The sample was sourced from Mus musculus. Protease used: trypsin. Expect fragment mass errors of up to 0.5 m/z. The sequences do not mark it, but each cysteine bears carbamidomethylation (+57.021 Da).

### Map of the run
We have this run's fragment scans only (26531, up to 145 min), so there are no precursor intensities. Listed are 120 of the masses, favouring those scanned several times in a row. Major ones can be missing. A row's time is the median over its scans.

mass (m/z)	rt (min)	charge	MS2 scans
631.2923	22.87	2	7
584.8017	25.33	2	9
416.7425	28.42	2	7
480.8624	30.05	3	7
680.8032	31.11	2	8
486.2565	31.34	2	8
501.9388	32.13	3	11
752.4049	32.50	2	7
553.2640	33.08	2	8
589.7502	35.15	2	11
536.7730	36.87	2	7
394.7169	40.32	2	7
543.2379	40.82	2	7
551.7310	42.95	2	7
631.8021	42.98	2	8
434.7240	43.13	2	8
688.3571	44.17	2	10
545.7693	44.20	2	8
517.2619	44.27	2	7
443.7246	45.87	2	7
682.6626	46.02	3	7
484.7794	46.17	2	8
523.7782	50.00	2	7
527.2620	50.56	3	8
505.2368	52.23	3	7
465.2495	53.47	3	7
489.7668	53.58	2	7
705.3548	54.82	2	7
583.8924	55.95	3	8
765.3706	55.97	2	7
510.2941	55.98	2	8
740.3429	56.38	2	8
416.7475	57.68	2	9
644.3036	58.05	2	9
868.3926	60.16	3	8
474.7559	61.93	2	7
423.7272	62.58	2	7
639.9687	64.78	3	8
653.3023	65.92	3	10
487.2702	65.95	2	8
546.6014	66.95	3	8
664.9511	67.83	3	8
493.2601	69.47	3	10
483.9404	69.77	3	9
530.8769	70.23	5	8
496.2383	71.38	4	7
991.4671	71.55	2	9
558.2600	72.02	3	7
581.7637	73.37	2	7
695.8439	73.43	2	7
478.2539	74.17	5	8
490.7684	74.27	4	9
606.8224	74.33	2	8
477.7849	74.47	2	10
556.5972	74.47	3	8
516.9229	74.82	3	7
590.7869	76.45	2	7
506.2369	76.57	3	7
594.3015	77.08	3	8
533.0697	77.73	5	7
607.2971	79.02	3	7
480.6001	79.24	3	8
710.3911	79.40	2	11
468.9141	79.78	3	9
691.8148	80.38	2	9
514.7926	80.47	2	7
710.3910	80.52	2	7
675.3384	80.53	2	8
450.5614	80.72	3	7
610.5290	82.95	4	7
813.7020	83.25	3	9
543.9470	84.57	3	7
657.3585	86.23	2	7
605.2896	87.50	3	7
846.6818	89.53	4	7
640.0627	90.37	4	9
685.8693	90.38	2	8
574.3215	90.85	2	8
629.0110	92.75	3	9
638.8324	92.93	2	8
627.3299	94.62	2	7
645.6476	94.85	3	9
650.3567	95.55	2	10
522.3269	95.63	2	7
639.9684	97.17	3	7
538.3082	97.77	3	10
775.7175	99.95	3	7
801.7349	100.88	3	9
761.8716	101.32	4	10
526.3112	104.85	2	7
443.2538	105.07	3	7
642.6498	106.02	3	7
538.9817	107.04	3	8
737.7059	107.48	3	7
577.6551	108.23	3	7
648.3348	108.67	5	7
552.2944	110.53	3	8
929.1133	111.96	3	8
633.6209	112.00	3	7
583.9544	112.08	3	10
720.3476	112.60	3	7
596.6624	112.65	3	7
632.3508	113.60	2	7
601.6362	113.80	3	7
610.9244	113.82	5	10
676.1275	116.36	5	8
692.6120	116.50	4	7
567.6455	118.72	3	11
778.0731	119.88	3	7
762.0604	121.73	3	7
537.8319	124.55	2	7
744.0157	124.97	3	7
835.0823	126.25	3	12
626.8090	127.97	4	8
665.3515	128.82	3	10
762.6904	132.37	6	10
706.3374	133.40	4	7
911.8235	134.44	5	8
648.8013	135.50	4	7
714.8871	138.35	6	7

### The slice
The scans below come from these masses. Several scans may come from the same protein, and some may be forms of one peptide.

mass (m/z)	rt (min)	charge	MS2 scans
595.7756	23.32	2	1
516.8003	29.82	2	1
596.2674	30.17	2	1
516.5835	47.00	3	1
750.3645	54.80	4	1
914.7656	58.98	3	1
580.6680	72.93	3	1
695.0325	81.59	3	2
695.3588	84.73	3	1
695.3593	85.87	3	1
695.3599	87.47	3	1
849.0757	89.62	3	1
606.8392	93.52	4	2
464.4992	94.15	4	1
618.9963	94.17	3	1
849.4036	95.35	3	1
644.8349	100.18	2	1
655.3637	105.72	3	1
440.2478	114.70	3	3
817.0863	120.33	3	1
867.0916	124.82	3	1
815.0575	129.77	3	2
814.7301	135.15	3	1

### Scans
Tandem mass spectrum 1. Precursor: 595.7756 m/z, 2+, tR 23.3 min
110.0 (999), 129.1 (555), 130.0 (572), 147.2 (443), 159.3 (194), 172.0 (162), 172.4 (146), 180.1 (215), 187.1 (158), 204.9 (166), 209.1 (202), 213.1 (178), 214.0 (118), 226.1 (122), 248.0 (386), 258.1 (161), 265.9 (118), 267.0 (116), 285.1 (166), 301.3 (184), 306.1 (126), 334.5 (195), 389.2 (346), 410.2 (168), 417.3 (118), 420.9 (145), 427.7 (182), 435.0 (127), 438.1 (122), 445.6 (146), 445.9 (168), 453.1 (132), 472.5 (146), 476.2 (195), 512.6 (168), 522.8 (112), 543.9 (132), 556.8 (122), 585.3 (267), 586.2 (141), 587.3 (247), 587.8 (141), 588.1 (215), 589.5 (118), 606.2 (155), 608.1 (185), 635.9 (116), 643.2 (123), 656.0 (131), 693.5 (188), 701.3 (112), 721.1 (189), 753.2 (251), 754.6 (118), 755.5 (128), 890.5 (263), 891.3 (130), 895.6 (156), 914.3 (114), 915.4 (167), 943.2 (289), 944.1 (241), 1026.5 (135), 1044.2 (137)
Fragment assignments: 110.0 Imm-H | 129.1 y(1)-18 | 130.0 y(1)-17 | 147.2 y(1) | 172.0 b(2) | 248.0 y(2) | 410.2 a(4) | 417.3 y(4)-17 | 438.1 b(4) | 445.9 y(8)(2+) | 585.3 b(5) | 606.2 y(6) | 753.2 y(7) | 890.5 y(8) | 1026.5 b(10)-18
Best match: NGEHFATGETK, confident

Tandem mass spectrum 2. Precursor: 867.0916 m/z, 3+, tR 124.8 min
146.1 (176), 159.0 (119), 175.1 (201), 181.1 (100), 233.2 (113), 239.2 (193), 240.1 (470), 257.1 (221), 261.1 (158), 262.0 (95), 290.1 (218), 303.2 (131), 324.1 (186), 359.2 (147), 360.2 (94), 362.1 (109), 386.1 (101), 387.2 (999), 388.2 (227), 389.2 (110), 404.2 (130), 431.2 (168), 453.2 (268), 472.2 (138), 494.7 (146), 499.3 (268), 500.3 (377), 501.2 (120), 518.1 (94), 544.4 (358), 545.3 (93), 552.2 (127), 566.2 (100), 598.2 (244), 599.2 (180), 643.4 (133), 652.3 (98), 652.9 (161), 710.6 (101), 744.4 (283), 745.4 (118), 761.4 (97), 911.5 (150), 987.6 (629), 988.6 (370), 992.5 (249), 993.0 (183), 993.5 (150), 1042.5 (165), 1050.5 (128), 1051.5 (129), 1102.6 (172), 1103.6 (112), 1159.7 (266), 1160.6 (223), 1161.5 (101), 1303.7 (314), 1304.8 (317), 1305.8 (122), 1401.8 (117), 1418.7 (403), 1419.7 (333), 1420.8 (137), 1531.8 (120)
Fragment assignments: 159.0 Imm-W | 175.1 y(1) | 239.2 b(2)-18 | 240.1 b(2)-17 | 257.1 b(2) | 303.2 y(2) | 386.1 b(3)-18 | 387.2 b(3)-17 | 388.2 b(3)-17 13C | 404.2 b(3) | 431.2 y(3) | 499.3 b(4)-18 | 500.3 b(4)-17 | 501.2 b(4)-17 13C | 544.4 y(4) | 545.3 y(4) 13C | 598.2 b(5)-18 | 643.4 y(5) | 652.3 y(12)(2+) | 744.4 y(6) | 745.4 y(6) 13C | 761.4 b(6)-18 | 987.6 y(8) | 988.6 y(8) 13C | 992.5 y(17)(2+) | 1042.5 y(18)(2+) | 1050.5 b(8)-18 | 1051.5 b(8)-17 | 1102.6 y(9) | 1103.6 y(9) 13C | 1159.7 y(10) | 1160.6 y(10) 13C | 1303.7 y(12) | 1304.8 y(12) 13C | 1418.7 y(13) | 1419.7 y(13) 13C | 1531.8 y(14)
Best match: QQFLVYCEIDGSGN[+0.9840]GWTVLQKR, fairly confident

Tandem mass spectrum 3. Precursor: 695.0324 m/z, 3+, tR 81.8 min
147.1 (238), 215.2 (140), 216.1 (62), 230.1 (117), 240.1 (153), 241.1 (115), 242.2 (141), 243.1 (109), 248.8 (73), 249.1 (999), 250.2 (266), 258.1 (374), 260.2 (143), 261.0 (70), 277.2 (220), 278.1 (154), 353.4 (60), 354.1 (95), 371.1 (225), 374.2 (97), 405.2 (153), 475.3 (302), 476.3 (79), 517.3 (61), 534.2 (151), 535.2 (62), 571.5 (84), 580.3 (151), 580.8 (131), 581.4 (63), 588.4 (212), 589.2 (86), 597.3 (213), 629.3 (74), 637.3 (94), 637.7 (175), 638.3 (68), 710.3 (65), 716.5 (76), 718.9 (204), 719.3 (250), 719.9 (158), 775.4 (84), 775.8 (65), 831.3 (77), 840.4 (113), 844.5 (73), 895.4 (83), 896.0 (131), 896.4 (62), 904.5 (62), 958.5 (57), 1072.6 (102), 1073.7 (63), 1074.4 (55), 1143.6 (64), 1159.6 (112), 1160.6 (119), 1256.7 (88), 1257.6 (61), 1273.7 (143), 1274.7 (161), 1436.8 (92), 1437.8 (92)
Fragment assignments: 147.1 y(1) | 242.2 y(2)-18 | 249.1 a(2) | 260.2 y(2) | 277.2 b(2) | 374.2 y(3) | 405.2 b(3) | 475.3 y(4) | 476.3 y(4) 13C | 534.2 b(4) | 535.2 b(4) 13C | 571.5 y(10)-18(2+) | 580.3 y(10)(2+) | 588.4 y(5) | 589.2 y(5) 13C | 629.3 b(5)-18 | 637.7 y(11)(2+) | 716.5 y(6) | 719.3 y(12)(2+) | 775.4 y(13)(2+) | 840.4 y(14)(2+) | 844.5 y(7) | 958.5 y(8) | 1072.6 y(9) | 1073.7 y(9) 13C | 1159.6 y(10) | 1273.7 y(11) | 1436.8 y(12) | 1437.8 y(12) 13C
Best match: YLQEIYNSNNQKITNLK, confident

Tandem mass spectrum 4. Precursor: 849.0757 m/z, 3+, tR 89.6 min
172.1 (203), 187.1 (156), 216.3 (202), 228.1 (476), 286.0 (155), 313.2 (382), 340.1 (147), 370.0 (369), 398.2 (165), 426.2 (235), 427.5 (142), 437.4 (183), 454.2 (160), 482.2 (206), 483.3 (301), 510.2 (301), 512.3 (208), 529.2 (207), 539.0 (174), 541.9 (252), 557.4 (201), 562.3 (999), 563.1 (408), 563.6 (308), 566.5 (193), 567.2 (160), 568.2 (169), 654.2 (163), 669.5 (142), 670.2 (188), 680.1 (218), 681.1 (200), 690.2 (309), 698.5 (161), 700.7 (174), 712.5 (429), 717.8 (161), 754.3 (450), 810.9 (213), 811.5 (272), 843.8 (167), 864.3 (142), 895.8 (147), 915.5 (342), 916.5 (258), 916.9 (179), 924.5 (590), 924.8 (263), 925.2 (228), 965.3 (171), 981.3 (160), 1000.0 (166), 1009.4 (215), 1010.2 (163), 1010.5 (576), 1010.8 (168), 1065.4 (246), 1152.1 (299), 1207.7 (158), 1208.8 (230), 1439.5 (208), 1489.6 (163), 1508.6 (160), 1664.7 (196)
Fragment assignments: 340.1 b(5)-18 | 510.2 b(7)-18 | 562.3 y(6) | 563.1 y(6) 13C | 567.2 b(8)-18 | 654.2 y(21)(3+) | 670.2 a(9) or b(16)(2+) | 690.2 y(7) | 698.5 b(17)(2+) | 754.3 y(16)(2+) | 810.9 y(17)(2+) | 864.3 y(9) | 895.8 y(19)(2+) | 915.5 y(20)-18(2+) | 924.5 y(20)(2+) | 981.3 y(21)(2+) | 1009.4 y(22)(2+) | 1010.5 a(13) | 1152.1 y(26)(2+)
Best match: GGEGGGLGIGGLLGNEGNGDSSKPSSGSK, fairly confident

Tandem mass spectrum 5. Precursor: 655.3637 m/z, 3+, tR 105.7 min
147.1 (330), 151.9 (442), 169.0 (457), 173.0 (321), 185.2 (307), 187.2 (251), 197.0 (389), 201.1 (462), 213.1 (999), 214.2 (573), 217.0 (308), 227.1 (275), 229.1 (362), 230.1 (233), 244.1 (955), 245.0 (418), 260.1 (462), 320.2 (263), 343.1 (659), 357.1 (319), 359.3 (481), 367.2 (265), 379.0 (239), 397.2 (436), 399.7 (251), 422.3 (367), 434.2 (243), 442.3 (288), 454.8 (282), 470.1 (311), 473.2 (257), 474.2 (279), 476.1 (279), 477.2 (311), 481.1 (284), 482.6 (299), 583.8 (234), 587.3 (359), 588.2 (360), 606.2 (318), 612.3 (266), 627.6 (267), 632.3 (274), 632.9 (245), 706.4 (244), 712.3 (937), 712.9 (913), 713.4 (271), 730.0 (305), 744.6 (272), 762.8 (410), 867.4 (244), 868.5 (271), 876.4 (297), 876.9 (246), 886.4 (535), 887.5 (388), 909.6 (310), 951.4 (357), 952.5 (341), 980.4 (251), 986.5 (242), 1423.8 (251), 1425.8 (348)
Fragment assignments: 147.1 y(1) | 260.1 y(2) | 343.1 b(3) | 359.3 y(3) | 399.7 y(7)(2+) | 442.3 b(4) | 474.2 y(4) | 583.8 b(11)(2+) | 588.2 y(5) | 606.2 y(11)(2+) | 632.3 b(12)(2+) | 712.3 y(13)(2+) | 867.4 y(16)-17(2+) or y(16)-18(2+) | 876.4 y(16)(2+) | 909.6 b(17)(2+) | 1423.8 y(13)
Best match: VNEVVPDGVKEPLNDVLK, confident

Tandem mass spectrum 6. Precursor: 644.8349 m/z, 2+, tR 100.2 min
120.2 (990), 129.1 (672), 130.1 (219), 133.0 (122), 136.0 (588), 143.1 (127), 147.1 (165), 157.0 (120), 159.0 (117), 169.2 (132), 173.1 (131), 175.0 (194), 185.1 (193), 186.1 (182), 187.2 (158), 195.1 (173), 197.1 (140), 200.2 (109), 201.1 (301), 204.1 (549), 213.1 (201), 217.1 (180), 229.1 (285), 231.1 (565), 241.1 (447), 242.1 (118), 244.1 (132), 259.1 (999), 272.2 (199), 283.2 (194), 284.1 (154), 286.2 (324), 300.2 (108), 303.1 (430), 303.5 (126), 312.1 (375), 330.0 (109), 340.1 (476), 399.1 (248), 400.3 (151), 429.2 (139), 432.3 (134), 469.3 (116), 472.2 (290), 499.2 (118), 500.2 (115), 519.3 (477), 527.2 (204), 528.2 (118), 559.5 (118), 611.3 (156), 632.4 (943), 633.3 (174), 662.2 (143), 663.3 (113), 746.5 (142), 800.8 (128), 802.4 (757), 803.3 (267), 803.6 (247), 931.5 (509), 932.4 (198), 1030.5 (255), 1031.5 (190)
Fragment assignments: 129.1 y(1)-18 | 147.1 y(1) | 204.1 y(2) | 231.1 a(2) | 241.1 b(2)-18 | 259.1 b(2) | 286.2 y(3)-17 | 303.1 y(3) | 340.1 b(3)-18 | 432.3 y(4) | 469.3 b(4)-18 | 519.3 y(5) | 632.4 y(6) | 633.3 y(6) 13C | 802.4 y(8) | 803.3 y(8) 13C | 931.5 y(9) | 932.4 y(9) 13C | 1030.5 y(10) | 1031.5 y(10) 13C
Best match: EEVEGILSEVGK, confident

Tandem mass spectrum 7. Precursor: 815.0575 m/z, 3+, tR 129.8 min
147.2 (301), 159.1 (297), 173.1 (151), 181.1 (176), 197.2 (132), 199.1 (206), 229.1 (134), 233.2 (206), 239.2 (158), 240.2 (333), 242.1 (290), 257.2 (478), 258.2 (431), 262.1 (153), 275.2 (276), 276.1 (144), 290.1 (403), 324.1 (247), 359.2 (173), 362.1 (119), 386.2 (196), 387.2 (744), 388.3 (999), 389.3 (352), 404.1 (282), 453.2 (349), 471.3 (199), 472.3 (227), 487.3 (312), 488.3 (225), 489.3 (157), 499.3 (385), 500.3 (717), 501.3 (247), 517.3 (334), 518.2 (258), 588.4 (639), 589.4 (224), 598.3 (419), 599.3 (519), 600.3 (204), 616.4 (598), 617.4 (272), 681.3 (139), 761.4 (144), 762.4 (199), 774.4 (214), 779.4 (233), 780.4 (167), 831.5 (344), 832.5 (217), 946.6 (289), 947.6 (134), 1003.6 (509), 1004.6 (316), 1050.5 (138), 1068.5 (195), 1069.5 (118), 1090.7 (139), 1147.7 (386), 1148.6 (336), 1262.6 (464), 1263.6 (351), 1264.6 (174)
Against scan 2, this peptide measures about 156.10 Da lighter. Shared peaks include scan 2's b(2) and b(3). Shifted by that mass: scan 2's y(2) to 147.2 (y(1) here), y(3) to 275.2 (y(2) here), y(4) to 388.3 (y(3) here), y(5) to 487.3 (y(4) here), y(6) to 588.4 (y(5) here).
Fragment assignments: 147.2 y(1) | 159.1 Imm-W | 229.1 a(2) | 239.2 b(2)-18 | 257.2 b(2) | 275.2 y(2) | 386.2 b(3)-18 | 387.2 b(3)-17 | 388.3 y(3) | 389.3 y(3) 13C | 404.1 b(3) | 487.3 y(4) | 499.3 b(4)-18 | 500.3 b(4)-17 | 501.3 b(4)-17 13C | 517.3 b(4) | 588.4 y(5) | 589.4 y(5) 13C | 598.3 b(5)-18 | 599.3 b(5)-17 | 600.3 b(5)-17 13C | 616.4 b(5) | 617.4 b(5) 13C | 761.4 b(6)-18 | 762.4 b(6)-17 | 774.4 y(6) | 779.4 b(6) | 831.5 y(7) | 832.5 y(7) 13C | 946.6 y(8) | 947.6 y(8) 13C | 1003.6 y(9) | 1004.6 y(9) 13C | 1050.5 b(8)-18 | 1068.5 b(8) | 1069.5 b(8) 13C | 1090.7 y(10) | 1147.7 y(11) | 1148.6 y(11) 13C | 1262.6 y(12) | 1263.6 y(12) 13C
Best match: QQFLVYCEIDGSGN[+0.9840]GWTVLQK, confident

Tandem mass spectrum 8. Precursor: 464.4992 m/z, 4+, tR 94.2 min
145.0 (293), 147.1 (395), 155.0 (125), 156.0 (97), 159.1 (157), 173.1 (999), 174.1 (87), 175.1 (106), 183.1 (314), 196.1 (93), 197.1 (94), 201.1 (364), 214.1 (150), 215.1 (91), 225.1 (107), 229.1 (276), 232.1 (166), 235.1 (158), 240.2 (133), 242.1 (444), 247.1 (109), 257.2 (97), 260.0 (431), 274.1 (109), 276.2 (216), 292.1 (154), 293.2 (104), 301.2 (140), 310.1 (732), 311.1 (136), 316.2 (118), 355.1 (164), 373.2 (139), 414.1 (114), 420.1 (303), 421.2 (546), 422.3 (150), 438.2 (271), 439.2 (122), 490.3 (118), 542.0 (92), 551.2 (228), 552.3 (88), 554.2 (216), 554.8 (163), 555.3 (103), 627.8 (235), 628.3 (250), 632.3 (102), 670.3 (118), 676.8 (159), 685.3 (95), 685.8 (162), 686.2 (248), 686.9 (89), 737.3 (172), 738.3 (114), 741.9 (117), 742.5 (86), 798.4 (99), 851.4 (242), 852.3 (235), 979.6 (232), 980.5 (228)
Fragment assignments: 147.1 y(1) | 159.1 Imm-W | 201.1 a(2) | 229.1 b(2) | 276.2 y(4)(2+) | 292.1 y(2)-18 | 310.1 y(2) | 355.1 b(4)-18 | 373.2 b(4) | 420.1 y(3)-18 | 438.2 y(3) | 490.3 y(7)(2+) | 551.2 y(4) | 552.3 y(4) 13C | 554.2 y(8)(2+) | 628.3 y(9)(2+) | 685.8 y(10)(2+) | 737.3 y(5) | 741.9 y(11)(2+) | 851.4 y(6) | 979.6 y(7)
Best match: IDGSLDFKKNWIQYK, confident

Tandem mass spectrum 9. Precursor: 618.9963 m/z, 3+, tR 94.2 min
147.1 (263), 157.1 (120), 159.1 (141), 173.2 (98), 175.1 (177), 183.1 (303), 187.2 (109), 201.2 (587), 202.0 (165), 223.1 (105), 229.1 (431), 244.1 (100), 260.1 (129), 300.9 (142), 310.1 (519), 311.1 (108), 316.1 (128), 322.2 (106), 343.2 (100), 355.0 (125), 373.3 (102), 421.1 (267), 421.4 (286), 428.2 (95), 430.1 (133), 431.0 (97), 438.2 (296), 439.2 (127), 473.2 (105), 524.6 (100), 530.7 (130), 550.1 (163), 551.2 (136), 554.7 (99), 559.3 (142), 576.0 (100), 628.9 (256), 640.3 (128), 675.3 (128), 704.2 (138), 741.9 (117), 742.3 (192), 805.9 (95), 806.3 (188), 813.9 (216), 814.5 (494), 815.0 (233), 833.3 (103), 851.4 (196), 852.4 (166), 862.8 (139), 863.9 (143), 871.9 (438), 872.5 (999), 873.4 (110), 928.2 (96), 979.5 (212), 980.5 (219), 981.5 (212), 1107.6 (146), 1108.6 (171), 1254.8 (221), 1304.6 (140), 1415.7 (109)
The same neutral mass as scan 8, at another charge and at about the same time. The peaks in common include scan 8's b(4), y(1), y(2), y(3), y(4), y(6), y(7) and y(11)(2+).
Fragment assignments: 147.1 y(1) | 159.1 Imm-W | 201.2 a(2) | 229.1 b(2) | 310.1 y(2) | 373.3 b(4) | 438.2 y(3) | 551.2 y(4) | 741.9 y(11)(2+) | 813.9 y(13)(2+) | 851.4 y(6) | 871.9 y(14)(2+) | 979.5 y(7) | 1107.6 y(8) | 1254.8 y(9) | 1304.6 b(11)
Best match: IDGSLDFKKNWIQYK, confident

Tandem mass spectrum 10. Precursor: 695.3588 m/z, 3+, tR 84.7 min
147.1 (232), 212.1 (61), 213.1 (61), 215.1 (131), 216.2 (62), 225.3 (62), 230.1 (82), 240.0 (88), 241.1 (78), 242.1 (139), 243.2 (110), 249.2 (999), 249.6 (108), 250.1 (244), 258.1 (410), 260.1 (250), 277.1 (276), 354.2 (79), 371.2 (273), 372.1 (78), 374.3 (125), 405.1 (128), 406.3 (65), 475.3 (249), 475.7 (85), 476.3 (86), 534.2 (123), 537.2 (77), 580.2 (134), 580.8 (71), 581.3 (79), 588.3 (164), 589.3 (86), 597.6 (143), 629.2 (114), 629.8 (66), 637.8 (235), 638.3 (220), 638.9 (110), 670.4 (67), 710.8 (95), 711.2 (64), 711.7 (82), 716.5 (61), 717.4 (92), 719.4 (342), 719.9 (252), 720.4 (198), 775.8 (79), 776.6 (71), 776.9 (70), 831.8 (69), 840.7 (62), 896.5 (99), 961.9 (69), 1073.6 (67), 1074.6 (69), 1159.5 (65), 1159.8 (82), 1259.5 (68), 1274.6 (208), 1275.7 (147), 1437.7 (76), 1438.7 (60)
Fragment assignments: 147.1 y(1) | 242.1 y(2)-18 | 249.2 a(2) | 260.1 y(2) | 277.1 b(2) | 374.3 y(3) | 405.1 b(3) | 475.3 y(4) | 534.2 b(4) | 537.2 y(9)(2+) | 580.8 y(10)(2+) | 588.3 y(5) | 637.8 y(11)(2+) | 710.8 y(12)-17(2+) or y(12)-18(2+) | 716.5 y(6) | 719.4 y(12)(2+) | 775.8 y(13)(2+) | 1073.6 y(9) | 1274.6 y(11) | 1275.7 y(11) 13C | 1437.7 y(12) | 1438.7 y(12) 13C
Best match: YLQEIYNSN[+0.9840]NQKITNLK, tentative; YLQEIYNSNN[+0.9840]QKITNLK, doubtful; YLQEIYNSNNQ[+0.9840]KITNLK, doubtful; YLQEIYN[+0.9840]SNNQKITNLK, doubtful
Too few site-determining ions to place the modification firmly.

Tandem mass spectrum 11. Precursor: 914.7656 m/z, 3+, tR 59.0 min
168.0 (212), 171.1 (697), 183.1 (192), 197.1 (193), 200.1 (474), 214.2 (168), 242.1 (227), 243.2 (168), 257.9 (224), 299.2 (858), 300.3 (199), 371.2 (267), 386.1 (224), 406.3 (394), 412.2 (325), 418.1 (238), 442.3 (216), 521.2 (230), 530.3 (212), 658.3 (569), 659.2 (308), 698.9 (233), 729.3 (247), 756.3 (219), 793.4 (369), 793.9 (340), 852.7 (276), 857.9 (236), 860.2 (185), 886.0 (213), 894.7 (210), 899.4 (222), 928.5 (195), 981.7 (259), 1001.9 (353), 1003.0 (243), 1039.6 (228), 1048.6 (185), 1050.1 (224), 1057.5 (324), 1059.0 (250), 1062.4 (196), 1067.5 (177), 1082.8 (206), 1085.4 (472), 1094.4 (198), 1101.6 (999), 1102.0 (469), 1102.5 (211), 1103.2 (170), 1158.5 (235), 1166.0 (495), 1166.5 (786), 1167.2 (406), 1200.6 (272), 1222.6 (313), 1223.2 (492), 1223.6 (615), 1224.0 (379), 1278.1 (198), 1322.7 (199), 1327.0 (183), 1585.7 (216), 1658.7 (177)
Fragment assignments: 171.1 b(2) | 299.2 b(3) | 406.3 y(4) | 412.2 b(4) | 521.2 y(5) | 658.3 y(6) | 659.2 y(6) 13C | 698.9 b(12)-18(2+) | 793.4 y(14)(2+) | 857.9 y(15)(2+) | 899.4 y(8) | 1001.9 y(17)(2+) | 1067.5 y(10)-18 | 1085.4 y(10) | 1101.6 y(19)(2+) | 1166.5 y(20)(2+) | 1200.6 y(11) | 1222.6 y(21)(2+) | 1278.1 y(22)-17(2+) or y(22)-18(2+) | 1585.7 y(14)
Best match: VAQLEAQCQEPCKDSVQIHDTTGK, confident

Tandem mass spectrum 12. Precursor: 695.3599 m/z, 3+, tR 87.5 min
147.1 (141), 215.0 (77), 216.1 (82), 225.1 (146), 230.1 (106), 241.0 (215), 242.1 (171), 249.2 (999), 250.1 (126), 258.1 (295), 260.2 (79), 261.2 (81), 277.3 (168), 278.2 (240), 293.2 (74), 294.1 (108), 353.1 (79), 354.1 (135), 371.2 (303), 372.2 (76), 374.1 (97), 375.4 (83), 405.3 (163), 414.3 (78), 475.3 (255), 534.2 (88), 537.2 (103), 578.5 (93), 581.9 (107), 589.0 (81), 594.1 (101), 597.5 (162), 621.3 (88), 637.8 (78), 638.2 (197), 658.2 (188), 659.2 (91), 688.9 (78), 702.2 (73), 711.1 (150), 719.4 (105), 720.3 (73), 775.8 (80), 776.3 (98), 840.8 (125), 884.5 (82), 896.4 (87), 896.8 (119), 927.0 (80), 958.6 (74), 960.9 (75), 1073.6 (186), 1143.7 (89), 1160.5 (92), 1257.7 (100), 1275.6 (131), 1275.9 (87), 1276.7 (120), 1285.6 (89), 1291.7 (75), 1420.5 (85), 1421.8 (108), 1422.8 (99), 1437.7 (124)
Relative to scan 3, the neutral mass is about 0.98 Da heavier. The peaks in common include that scan's y(1), y(2), y(3), y(4), y(8), y(11)(2+), y(12)(2+) and y(14)(2+).
Fragment assignments: 147.1 y(1) | 249.2 a(2) | 260.2 y(2) | 277.3 b(2) | 374.1 y(3) | 405.3 b(3) | 475.3 y(4) | 534.2 b(4) | 537.2 y(9)(2+) | 638.2 y(11)(2+) | 719.4 y(12)(2+) | 776.3 y(13)(2+) | 840.8 y(14)(2+) | 958.6 y(8) | 1073.6 y(9) | 1437.7 y(12)
Best match: YLQEIYNSN[+0.9840]NQKITNLK, leaning; YLQEIYNSNN[+0.9840]QKITNLK, doubtful; YLQEIYNSNNQ[+0.9840]KITNLK, doubtful
Too few site-determining ions to place the modification firmly.

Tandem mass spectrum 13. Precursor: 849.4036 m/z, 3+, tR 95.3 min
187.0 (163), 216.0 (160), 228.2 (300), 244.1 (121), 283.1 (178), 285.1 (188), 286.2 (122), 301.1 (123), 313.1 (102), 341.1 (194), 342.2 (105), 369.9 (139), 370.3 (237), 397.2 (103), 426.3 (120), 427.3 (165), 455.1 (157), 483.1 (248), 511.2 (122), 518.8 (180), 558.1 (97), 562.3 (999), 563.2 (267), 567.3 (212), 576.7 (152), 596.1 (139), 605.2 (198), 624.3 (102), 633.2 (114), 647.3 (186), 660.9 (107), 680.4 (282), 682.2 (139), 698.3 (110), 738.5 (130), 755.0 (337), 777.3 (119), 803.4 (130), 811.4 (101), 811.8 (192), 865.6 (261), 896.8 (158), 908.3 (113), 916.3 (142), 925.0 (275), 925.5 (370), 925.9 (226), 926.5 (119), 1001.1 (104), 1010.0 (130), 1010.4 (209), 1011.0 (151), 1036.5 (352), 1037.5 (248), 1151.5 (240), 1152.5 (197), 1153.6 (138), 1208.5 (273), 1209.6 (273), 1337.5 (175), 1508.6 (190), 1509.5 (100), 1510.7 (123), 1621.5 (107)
Fragment assignments: 216.0 a(3) or y(2)-18 | 244.1 b(3) | 283.1 b(4)-18 | 301.1 b(4) | 397.2 b(6)-18 | 518.8 y(11)(2+) | 562.3 y(6) | 563.2 y(6) 13C | 567.3 b(8)-18 | 680.4 b(9)-18 | 698.3 b(9) or b(17)(2+) | 755.0 y(16)(2+) | 777.3 y(8) | 811.4 y(17)(2+) | 896.8 y(19)(2+) | 925.0 y(20)(2+) | 925.5 b(12) | 1001.1 y(22)-18(2+) | 1010.4 y(22)(2+) | 1036.5 y(11) | 1037.5 y(11) 13C | 1151.5 y(12) | 1152.5 y(12) 13C | 1208.5 y(13) | 1209.6 b(15) | 1337.5 y(14) | 1508.6 y(16) | 1509.5 y(16) 13C | 1510.7 b(18)
Best match: GGEGGGLGIGGLLGNEGN[+0.9840]GDSSKPSSGSK, fairly confident

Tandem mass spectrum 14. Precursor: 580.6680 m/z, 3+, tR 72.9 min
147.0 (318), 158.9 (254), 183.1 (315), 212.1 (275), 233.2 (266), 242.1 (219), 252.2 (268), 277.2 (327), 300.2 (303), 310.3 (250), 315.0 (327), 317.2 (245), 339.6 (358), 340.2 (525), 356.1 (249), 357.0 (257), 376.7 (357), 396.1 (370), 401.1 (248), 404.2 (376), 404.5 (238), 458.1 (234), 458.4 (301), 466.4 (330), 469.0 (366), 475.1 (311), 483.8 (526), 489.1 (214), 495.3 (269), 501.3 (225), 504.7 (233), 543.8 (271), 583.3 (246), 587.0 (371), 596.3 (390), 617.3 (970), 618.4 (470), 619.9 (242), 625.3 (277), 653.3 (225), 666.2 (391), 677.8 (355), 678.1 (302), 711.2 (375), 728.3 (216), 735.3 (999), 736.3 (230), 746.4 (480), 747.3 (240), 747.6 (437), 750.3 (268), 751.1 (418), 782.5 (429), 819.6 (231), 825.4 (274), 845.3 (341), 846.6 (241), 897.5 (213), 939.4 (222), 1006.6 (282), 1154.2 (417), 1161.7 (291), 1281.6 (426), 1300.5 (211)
Fragment assignments: 147.0 y(1) | 242.1 b(2) | 252.2 y(5)(2+) | 317.2 y(3) | 404.2 y(4) | 617.3 y(6) | 618.4 y(6) 13C | 728.3 y(7)-18 | 746.4 y(7) | 747.3 y(7) 13C | 750.3 y(14)(2+) | 845.3 y(8)
Best match: IKKPLEDAVENVSGIK, confident

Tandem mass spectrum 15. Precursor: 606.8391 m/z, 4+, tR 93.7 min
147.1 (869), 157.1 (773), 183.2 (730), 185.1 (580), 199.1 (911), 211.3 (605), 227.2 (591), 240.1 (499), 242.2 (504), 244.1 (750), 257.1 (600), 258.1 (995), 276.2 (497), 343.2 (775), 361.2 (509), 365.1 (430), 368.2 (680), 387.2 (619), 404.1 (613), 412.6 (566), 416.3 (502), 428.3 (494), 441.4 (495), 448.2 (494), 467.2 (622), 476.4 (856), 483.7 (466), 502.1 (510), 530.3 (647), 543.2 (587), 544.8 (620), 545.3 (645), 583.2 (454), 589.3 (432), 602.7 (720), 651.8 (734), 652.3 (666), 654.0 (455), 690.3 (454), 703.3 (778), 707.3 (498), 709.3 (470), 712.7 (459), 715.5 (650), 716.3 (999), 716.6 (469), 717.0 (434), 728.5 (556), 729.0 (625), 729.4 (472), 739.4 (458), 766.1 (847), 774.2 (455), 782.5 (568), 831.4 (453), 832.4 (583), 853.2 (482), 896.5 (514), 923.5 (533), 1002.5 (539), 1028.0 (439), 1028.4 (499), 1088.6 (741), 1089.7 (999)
Compared with scan 14, this peptide measures about 684.35 Da heavier. The peaks in common include scan 14's b(2) and y(1). Shifted by that mass: scan 14's y(4) to 1088.6 (y(10) here).
Fragment assignments: 147.1 y(1) | 242.2 b(2) | 276.2 y(2) | 404.1 y(3) | 467.2 b(4) | 651.8 y(12)(2+) | 703.3 y(6) | 709.3 b(6) | 712.7 b(13)(2+) | 716.3 y(13)(2+) | 831.4 y(7) | 1028.4 y(19)(2+) | 1088.6 y(10)
Best match: IKKPLEDAVENVSGIKDAIQEK, confident

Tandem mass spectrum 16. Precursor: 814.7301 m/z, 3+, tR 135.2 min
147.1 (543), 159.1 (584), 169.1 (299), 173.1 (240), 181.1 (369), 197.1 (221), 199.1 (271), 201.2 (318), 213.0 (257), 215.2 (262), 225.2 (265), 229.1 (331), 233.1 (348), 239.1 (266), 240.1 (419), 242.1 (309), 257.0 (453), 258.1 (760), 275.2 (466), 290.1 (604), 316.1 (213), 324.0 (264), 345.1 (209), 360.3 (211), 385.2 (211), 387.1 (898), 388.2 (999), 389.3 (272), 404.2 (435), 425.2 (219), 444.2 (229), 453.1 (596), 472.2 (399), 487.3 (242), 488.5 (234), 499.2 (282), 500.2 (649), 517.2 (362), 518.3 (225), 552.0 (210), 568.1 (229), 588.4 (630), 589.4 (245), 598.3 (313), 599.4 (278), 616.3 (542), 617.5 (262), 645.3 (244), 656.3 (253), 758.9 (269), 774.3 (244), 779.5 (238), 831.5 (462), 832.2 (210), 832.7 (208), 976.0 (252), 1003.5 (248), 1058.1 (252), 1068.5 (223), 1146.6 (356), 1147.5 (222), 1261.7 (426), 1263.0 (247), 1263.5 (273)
Relative to scan 7, this peptide measures about 0.98 Da lighter. Recurring here: that scan's b(8), y(1), y(2), y(3), y(4), y(5), y(6) and y(7).
Fragment assignments: 147.1 y(1) | 159.1 Imm-W | 229.1 a(2) | 239.1 b(2)-18 | 257.0 b(2) | 275.2 y(2) | 388.2 y(3) | 389.3 y(3) 13C | 404.2 b(3) | 487.3 y(4) | 499.2 b(4)-18 | 517.2 b(4) | 588.4 y(5) | 589.4 y(5) 13C | 598.3 b(5)-18 | 616.3 b(5) | 774.3 y(6) | 779.5 b(6) | 831.5 y(7) | 832.2 y(15)(2+) | 1068.5 b(8) | 1146.6 y(11) | 1147.5 y(11) 13C | 1261.7 y(12)
Best match: QQFLVYCEIDGSGNGWTVLQK, confident

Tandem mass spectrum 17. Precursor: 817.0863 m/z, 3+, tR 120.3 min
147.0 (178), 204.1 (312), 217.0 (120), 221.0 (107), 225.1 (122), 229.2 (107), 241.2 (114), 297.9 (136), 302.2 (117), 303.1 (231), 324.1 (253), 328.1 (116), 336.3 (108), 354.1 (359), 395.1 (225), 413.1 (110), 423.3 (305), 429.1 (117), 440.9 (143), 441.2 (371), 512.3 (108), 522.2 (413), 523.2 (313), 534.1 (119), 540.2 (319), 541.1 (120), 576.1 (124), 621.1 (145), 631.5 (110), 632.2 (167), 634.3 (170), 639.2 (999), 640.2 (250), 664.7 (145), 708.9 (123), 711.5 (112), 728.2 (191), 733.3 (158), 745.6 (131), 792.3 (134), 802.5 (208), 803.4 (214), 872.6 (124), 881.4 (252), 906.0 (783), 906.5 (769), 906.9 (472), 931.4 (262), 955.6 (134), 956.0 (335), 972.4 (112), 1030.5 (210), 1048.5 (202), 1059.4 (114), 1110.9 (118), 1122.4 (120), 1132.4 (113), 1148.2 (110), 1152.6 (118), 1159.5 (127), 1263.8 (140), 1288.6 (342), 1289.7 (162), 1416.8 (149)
Relative to scan 6, the neutral mass is about 1160.58 Da heavier. The peaks in common include that scan's y(1), y(2), y(3), y(6), y(8), y(9) and y(10).
Fragment assignments: 147.0 y(1) | 204.1 y(2) | 217.0 b(2) | 221.0 b(4)(2+) | 303.1 y(3) | 354.1 b(3) | 413.1 a(4) | 441.2 b(4) | 512.3 a(5) | 522.2 b(5)-18 | 540.2 b(5) | 541.1 b(5) 13C | 632.2 y(6) | 639.2 b(6) | 640.2 b(6) 13C | 708.9 y(13)(2+) | 802.5 y(8) | 906.0 y(17)(2+) | 931.4 y(9) | 956.0 y(18)(2+) | 1030.5 y(10) | 1048.5 y(20)(2+) | 1152.6 b(22)(2+) | 1159.5 y(11) | 1288.6 y(12) | 1289.7 y(12) 13C | 1416.8 y(13)
Best match: SEHSVVPPEAKEEVEGILSEVGK, confident

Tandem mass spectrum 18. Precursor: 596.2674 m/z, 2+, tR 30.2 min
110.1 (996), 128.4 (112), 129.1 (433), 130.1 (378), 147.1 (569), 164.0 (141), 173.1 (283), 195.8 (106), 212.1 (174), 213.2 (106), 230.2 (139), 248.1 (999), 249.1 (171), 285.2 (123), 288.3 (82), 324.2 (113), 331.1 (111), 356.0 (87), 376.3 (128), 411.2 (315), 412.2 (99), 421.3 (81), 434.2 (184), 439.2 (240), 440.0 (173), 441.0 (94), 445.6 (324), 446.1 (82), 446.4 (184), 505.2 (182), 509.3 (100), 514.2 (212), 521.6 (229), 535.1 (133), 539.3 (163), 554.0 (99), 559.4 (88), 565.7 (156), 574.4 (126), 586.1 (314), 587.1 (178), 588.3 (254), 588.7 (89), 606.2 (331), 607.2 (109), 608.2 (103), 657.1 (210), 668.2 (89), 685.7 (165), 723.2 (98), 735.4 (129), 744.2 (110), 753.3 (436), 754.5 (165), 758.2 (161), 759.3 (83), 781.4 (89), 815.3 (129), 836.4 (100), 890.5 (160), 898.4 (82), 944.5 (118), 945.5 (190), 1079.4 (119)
Relative to scan 1, this peptide measures about 0.98 Da heavier. The peaks in common include scan 1's y(1), y(2), y(6), y(7), y(8) and y(8)(2+).
Fragment assignments: 110.1 Imm-H | 129.1 y(1)-18 | 147.1 y(1) | 173.1 b(2) | 248.1 y(2) | 411.2 a(4) | 434.2 y(4) | 439.2 b(4) | 445.6 y(8)(2+) | 535.1 y(5) | 586.1 b(5) | 606.2 y(6) | 607.2 y(6) 13C | 657.1 b(6) | 753.3 y(7) | 754.5 y(7) 13C | 758.2 b(7) | 759.3 b(7) 13C | 815.3 b(8) | 890.5 y(8) | 944.5 b(9)
Best match: N[+0.9840]GEHFATGETK, fairly confident

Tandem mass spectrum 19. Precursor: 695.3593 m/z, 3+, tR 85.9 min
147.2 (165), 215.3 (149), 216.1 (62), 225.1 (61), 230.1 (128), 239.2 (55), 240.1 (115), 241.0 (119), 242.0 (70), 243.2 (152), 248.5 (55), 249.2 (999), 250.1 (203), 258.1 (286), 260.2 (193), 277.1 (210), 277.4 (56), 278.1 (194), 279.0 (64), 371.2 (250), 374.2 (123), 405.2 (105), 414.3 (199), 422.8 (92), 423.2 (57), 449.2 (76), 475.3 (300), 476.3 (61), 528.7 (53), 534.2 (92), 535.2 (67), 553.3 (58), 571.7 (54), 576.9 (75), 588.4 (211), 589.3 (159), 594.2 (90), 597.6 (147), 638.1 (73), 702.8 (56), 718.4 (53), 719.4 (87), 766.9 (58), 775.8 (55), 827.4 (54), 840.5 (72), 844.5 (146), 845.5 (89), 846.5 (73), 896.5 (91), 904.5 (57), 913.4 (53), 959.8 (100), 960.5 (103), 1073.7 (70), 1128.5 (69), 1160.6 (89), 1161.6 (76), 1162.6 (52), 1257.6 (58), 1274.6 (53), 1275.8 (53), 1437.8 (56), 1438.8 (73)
Against scan 3, this peptide measures about 0.98 Da heavier. Recurring here: that scan's y(3), y(4), y(5), y(7), y(11)(2+), y(12)(2+), y(13)(2+) and y(14)(2+).
Fragment assignments: 147.2 y(1) | 243.2 y(2)-17 | 249.2 a(2) | 260.2 y(2) | 277.1 b(2) | 374.2 y(3) | 405.2 b(3) | 422.8 y(7)(2+) | 475.3 y(4) | 476.3 y(4) 13C | 534.2 b(4) | 588.4 y(5) | 638.1 y(11)(2+) | 719.4 y(12)(2+) | 766.9 y(13)-18(2+) | 775.8 y(13)(2+) | 840.5 y(14)(2+) | 844.5 y(7) | 845.5 y(7) 13C | 896.5 a(7) | 959.8 y(8) | 960.5 b(16)-18(2+) | 1073.7 y(9) | 1160.6 y(10) | 1161.6 y(10) 13C | 1257.6 y(11)-17 | 1274.6 y(11) | 1437.8 y(12)
Best match: YLQEIYNSNN[+0.9840]QKITNLK, fairly confident; YLQEIYNSNNQ[+0.9840]KITNLK, doubtful; YLQEIYNSN[+0.9840]NQKITNLK, doubtful
Too few site-determining ions to place the modification firmly.

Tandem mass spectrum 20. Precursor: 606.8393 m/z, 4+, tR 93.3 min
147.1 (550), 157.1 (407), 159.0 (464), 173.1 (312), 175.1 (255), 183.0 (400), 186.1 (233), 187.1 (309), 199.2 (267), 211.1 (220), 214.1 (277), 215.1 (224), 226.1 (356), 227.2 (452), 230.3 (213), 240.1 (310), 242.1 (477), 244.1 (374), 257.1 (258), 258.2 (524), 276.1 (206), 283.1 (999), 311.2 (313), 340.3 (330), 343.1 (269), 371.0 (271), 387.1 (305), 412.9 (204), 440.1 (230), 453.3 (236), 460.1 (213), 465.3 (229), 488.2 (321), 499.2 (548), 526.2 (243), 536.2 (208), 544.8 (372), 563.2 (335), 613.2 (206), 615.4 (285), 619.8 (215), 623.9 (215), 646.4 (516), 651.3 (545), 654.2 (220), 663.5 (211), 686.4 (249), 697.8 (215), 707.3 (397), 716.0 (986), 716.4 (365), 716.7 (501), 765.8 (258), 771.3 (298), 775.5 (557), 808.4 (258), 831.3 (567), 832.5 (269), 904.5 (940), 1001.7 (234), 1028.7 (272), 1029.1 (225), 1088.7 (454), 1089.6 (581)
Same precursor as scan 15 and at about the same time. The peaks in common include that scan's b(2), y(1), y(2), y(7), y(10), y(12)(2+) and y(13)(2+).
Fragment assignments: 147.1 y(1) | 214.1 a(2) | 242.1 b(2) | 276.1 y(2) | 412.9 b(7)(2+) | 613.2 b(17)(3+) | 619.8 b(11)(2+) | 651.3 y(12)(2+) | 716.0 y(13)(2+) | 771.3 y(21)(3+) | 831.3 y(7) | 832.5 y(7) 13C | 1001.7 y(9) | 1088.7 y(10)
Best match: IKKPLEDAVENVSGIKDAIQEK, confident

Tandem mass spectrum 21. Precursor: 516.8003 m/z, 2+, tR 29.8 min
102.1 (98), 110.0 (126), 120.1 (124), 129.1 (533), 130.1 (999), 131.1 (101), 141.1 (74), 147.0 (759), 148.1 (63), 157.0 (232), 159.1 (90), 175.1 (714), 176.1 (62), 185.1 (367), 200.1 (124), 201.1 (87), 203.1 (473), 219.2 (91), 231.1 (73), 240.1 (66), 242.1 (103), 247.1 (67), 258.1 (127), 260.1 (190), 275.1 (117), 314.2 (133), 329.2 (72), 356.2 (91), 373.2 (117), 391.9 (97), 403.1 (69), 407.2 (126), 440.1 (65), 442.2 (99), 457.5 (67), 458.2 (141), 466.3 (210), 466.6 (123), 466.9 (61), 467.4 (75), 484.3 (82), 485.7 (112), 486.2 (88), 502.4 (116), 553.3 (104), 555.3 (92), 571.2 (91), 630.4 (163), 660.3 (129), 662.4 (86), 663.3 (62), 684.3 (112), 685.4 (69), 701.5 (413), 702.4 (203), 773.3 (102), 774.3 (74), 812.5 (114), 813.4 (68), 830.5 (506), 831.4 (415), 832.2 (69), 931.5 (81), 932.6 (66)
Fragment assignments: 129.1 y(1)-18 | 130.1 y(1)-17 | 147.0 y(1) | 175.1 a(2) | 185.1 b(2)-18 | 203.1 b(2) | 242.1 y(2)-18 | 260.1 y(2) | 314.2 b(3)-18 | 356.2 y(3)-17 | 373.2 y(3) | 403.1 b(4) | 466.3 y(8)(2+) | 484.3 y(4)-18 | 502.4 y(4) | 630.4 y(5) | 660.3 b(6) | 701.5 y(6) | 702.4 y(6) 13C | 773.3 b(7) | 812.5 y(7)-18 | 830.5 y(7) | 931.5 y(8)
Best match: TTEAKELIK, confident

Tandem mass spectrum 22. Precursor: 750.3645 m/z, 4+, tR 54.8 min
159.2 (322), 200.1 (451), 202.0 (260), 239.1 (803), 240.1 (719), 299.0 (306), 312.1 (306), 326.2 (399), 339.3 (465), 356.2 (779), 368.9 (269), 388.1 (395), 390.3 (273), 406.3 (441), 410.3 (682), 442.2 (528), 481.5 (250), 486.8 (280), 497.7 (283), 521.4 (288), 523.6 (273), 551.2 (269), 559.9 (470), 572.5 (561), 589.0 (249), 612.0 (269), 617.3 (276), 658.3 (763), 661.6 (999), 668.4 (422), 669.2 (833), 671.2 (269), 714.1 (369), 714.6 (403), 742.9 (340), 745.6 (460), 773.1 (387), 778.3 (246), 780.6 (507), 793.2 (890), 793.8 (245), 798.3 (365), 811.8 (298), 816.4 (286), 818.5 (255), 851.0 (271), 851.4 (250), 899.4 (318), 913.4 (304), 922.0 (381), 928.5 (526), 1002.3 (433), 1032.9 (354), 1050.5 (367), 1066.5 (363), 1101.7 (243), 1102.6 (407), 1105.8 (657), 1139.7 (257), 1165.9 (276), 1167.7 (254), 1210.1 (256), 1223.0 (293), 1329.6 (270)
Relative to scan 11, the neutral mass is about 256.15 Da heavier. Recurring here: scan 11's y(4), y(5), y(6), y(8), y(14)(2+), y(17)(2+), y(19)(2+) and y(21)(2+). Shifted by that mass: scan 11's b(4) to 668.4 (b(6) here).
Fragment assignments: 356.2 b(3) | 406.3 y(4) | 521.4 y(5) | 572.5 y(15)(3+) | 658.3 y(6) | 668.4 b(6) | 793.2 y(14)(2+) | 851.4 b(8)-17 | 899.4 y(8) | 922.0 y(16)(2+) | 1002.3 y(17)(2+) | 1050.5 b(18)(2+) | 1066.5 y(18)(2+) | 1101.7 y(19)(2+) | 1165.9 y(20)(2+) | 1223.0 y(21)(2+)
Best match: QKVAQLEAQCQEPCKDSVQIHDTTGK, confident

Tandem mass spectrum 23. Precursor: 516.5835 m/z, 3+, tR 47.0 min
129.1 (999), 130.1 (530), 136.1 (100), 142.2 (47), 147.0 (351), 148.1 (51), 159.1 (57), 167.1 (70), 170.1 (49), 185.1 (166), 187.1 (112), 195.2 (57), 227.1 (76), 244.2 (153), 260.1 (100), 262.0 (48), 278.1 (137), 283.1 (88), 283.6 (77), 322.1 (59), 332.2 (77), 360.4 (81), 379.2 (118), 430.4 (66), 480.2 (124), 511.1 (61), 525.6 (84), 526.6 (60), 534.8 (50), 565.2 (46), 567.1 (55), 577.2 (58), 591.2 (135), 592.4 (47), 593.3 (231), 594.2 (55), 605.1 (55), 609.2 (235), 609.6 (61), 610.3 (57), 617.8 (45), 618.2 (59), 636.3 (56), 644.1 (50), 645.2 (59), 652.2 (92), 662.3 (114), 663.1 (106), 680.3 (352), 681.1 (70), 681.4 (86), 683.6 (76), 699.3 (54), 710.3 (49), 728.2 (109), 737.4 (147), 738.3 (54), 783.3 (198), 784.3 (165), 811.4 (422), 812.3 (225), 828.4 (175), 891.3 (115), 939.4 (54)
Fragment assignments: 129.1 y(1)-18 | 136.1 Imm-Y | 147.0 y(1) | 159.1 Imm-W | 227.1 b(2)-17 | 244.2 b(2) | 260.1 y(2)-18 | 278.1 y(2) | 360.4 y(6)-18(2+) | 379.2 y(3) | 480.2 y(4) | 525.6 b(8)-18(2+) | 534.8 b(8)(2+) | 591.2 y(5)-18 | 592.4 y(5)-18 13C | 593.3 b(4) | 594.2 b(4) 13C | 609.2 y(5) | 662.3 b(5)-18 | 680.3 b(5) | 681.1 b(5) 13C | 737.4 y(6) | 738.3 y(6) 13C | 811.4 b(6) | 812.3 b(6) 13C | 939.4 b(7)
Best match: SRWYSMKETTMK, confident

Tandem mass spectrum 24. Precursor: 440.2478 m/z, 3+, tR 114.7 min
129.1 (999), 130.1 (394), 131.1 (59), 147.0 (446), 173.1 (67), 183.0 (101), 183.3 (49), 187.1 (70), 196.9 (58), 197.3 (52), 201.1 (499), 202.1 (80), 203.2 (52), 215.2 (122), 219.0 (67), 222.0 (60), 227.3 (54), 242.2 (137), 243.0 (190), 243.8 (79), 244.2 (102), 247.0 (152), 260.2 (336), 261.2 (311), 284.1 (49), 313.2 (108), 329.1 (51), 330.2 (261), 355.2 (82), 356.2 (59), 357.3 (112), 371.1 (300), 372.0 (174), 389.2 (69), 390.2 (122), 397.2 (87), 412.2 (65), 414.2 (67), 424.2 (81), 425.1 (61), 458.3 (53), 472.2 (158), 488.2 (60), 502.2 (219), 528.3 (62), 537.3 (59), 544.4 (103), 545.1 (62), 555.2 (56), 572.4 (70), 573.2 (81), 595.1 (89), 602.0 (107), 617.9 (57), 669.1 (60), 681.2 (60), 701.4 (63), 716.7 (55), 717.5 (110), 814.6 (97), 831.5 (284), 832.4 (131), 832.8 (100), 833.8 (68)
Fragment assignments: 129.1 y(1)-18 | 147.0 y(1) | 219.0 a(2) | 242.2 y(2)-18 | 247.0 b(2) | 260.2 y(2) | 371.1 y(3)-18 | 389.2 y(3) | 488.2 b(4) | 502.2 y(4) | 831.5 y(7) | 832.4 y(7) 13C
Best match: MDIKDTLLELK, confident

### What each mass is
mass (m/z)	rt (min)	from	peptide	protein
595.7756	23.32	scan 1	NGEHFATGETK	Bpifb9a
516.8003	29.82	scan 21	TTEAKELIK	Fgg
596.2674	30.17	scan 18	N[+0.9840]GEHFATGETK	Bpifb9a
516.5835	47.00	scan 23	SRWYSMKETTMK	Fgg
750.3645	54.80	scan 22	QKVAQLEAQCQEPCKDSVQIHDTTGK	Fgg
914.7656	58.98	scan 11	VAQLEAQCQEPCKDSVQIHDTTGK	Fgg
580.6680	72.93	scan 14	IKKPLEDAVENVSGIK	Bpifb9a
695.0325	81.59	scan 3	YLQEIYNSNNQKITNLK	Fgg
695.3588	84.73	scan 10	YLQEIYNSN[+0.9840]NQKITNLK (site uncertain)	Fgg
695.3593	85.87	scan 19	YLQEIYNSNN[+0.9840]QKITNLK (site uncertain)	Fgg
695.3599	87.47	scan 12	YLQEIYNSN[+0.9840]NQKITNLK (site uncertain)	Fgg
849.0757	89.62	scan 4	GGEGGGLGIGGLLGNEGNGDSSKPSSGSK	Bpifb9a
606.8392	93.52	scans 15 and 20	IKKPLEDAVENVSGIKDAIQEK	Bpifb9a
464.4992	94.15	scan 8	IDGSLDFKKNWIQYK	Fgg
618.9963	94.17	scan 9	IDGSLDFKKNWIQYK	Fgg
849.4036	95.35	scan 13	GGEGGGLGIGGLLGNEGN[+0.9840]GDSSKPSSGSK	Bpifb9a
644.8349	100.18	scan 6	EEVEGILSEVGK	Bpifb9a
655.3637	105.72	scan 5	VNEVVPDGVKEPLNDVLK	Bpifb9a
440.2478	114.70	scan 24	MDIKDTLLELK	Bpifb9a
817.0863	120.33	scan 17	SEHSVVPPEAKEEVEGILSEVGK	Bpifb9a
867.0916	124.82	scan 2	QQFLVYCEIDGSGN[+0.9840]GWTVLQKR	Fgg
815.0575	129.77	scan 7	QQFLVYCEIDGSGN[+0.9840]GWTVLQK	Fgg
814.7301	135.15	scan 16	QQFLVYCEIDGSGNGWTVLQK	Fgg

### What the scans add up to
- Scans 1, 4, 5, 6, 13, 14, 15, 17, 18, 20 and 24: 8 peptides of Vomeromodulin (Bpifb9a, Q80XI7). These scans cover residues 137-165, 209-259, 495-505 and 528-550 of its 591 residues.
- Scans 2, 3, 7, 8, 9, 10, 11, 12, 16, 19, 21, 22 and 23: 8 peptides of Fibrinogen gamma chain (Fgg, Q8VCM7). These scans cover residues 79-87, 134-176, 201-237 and 399-410 of its 436 residues.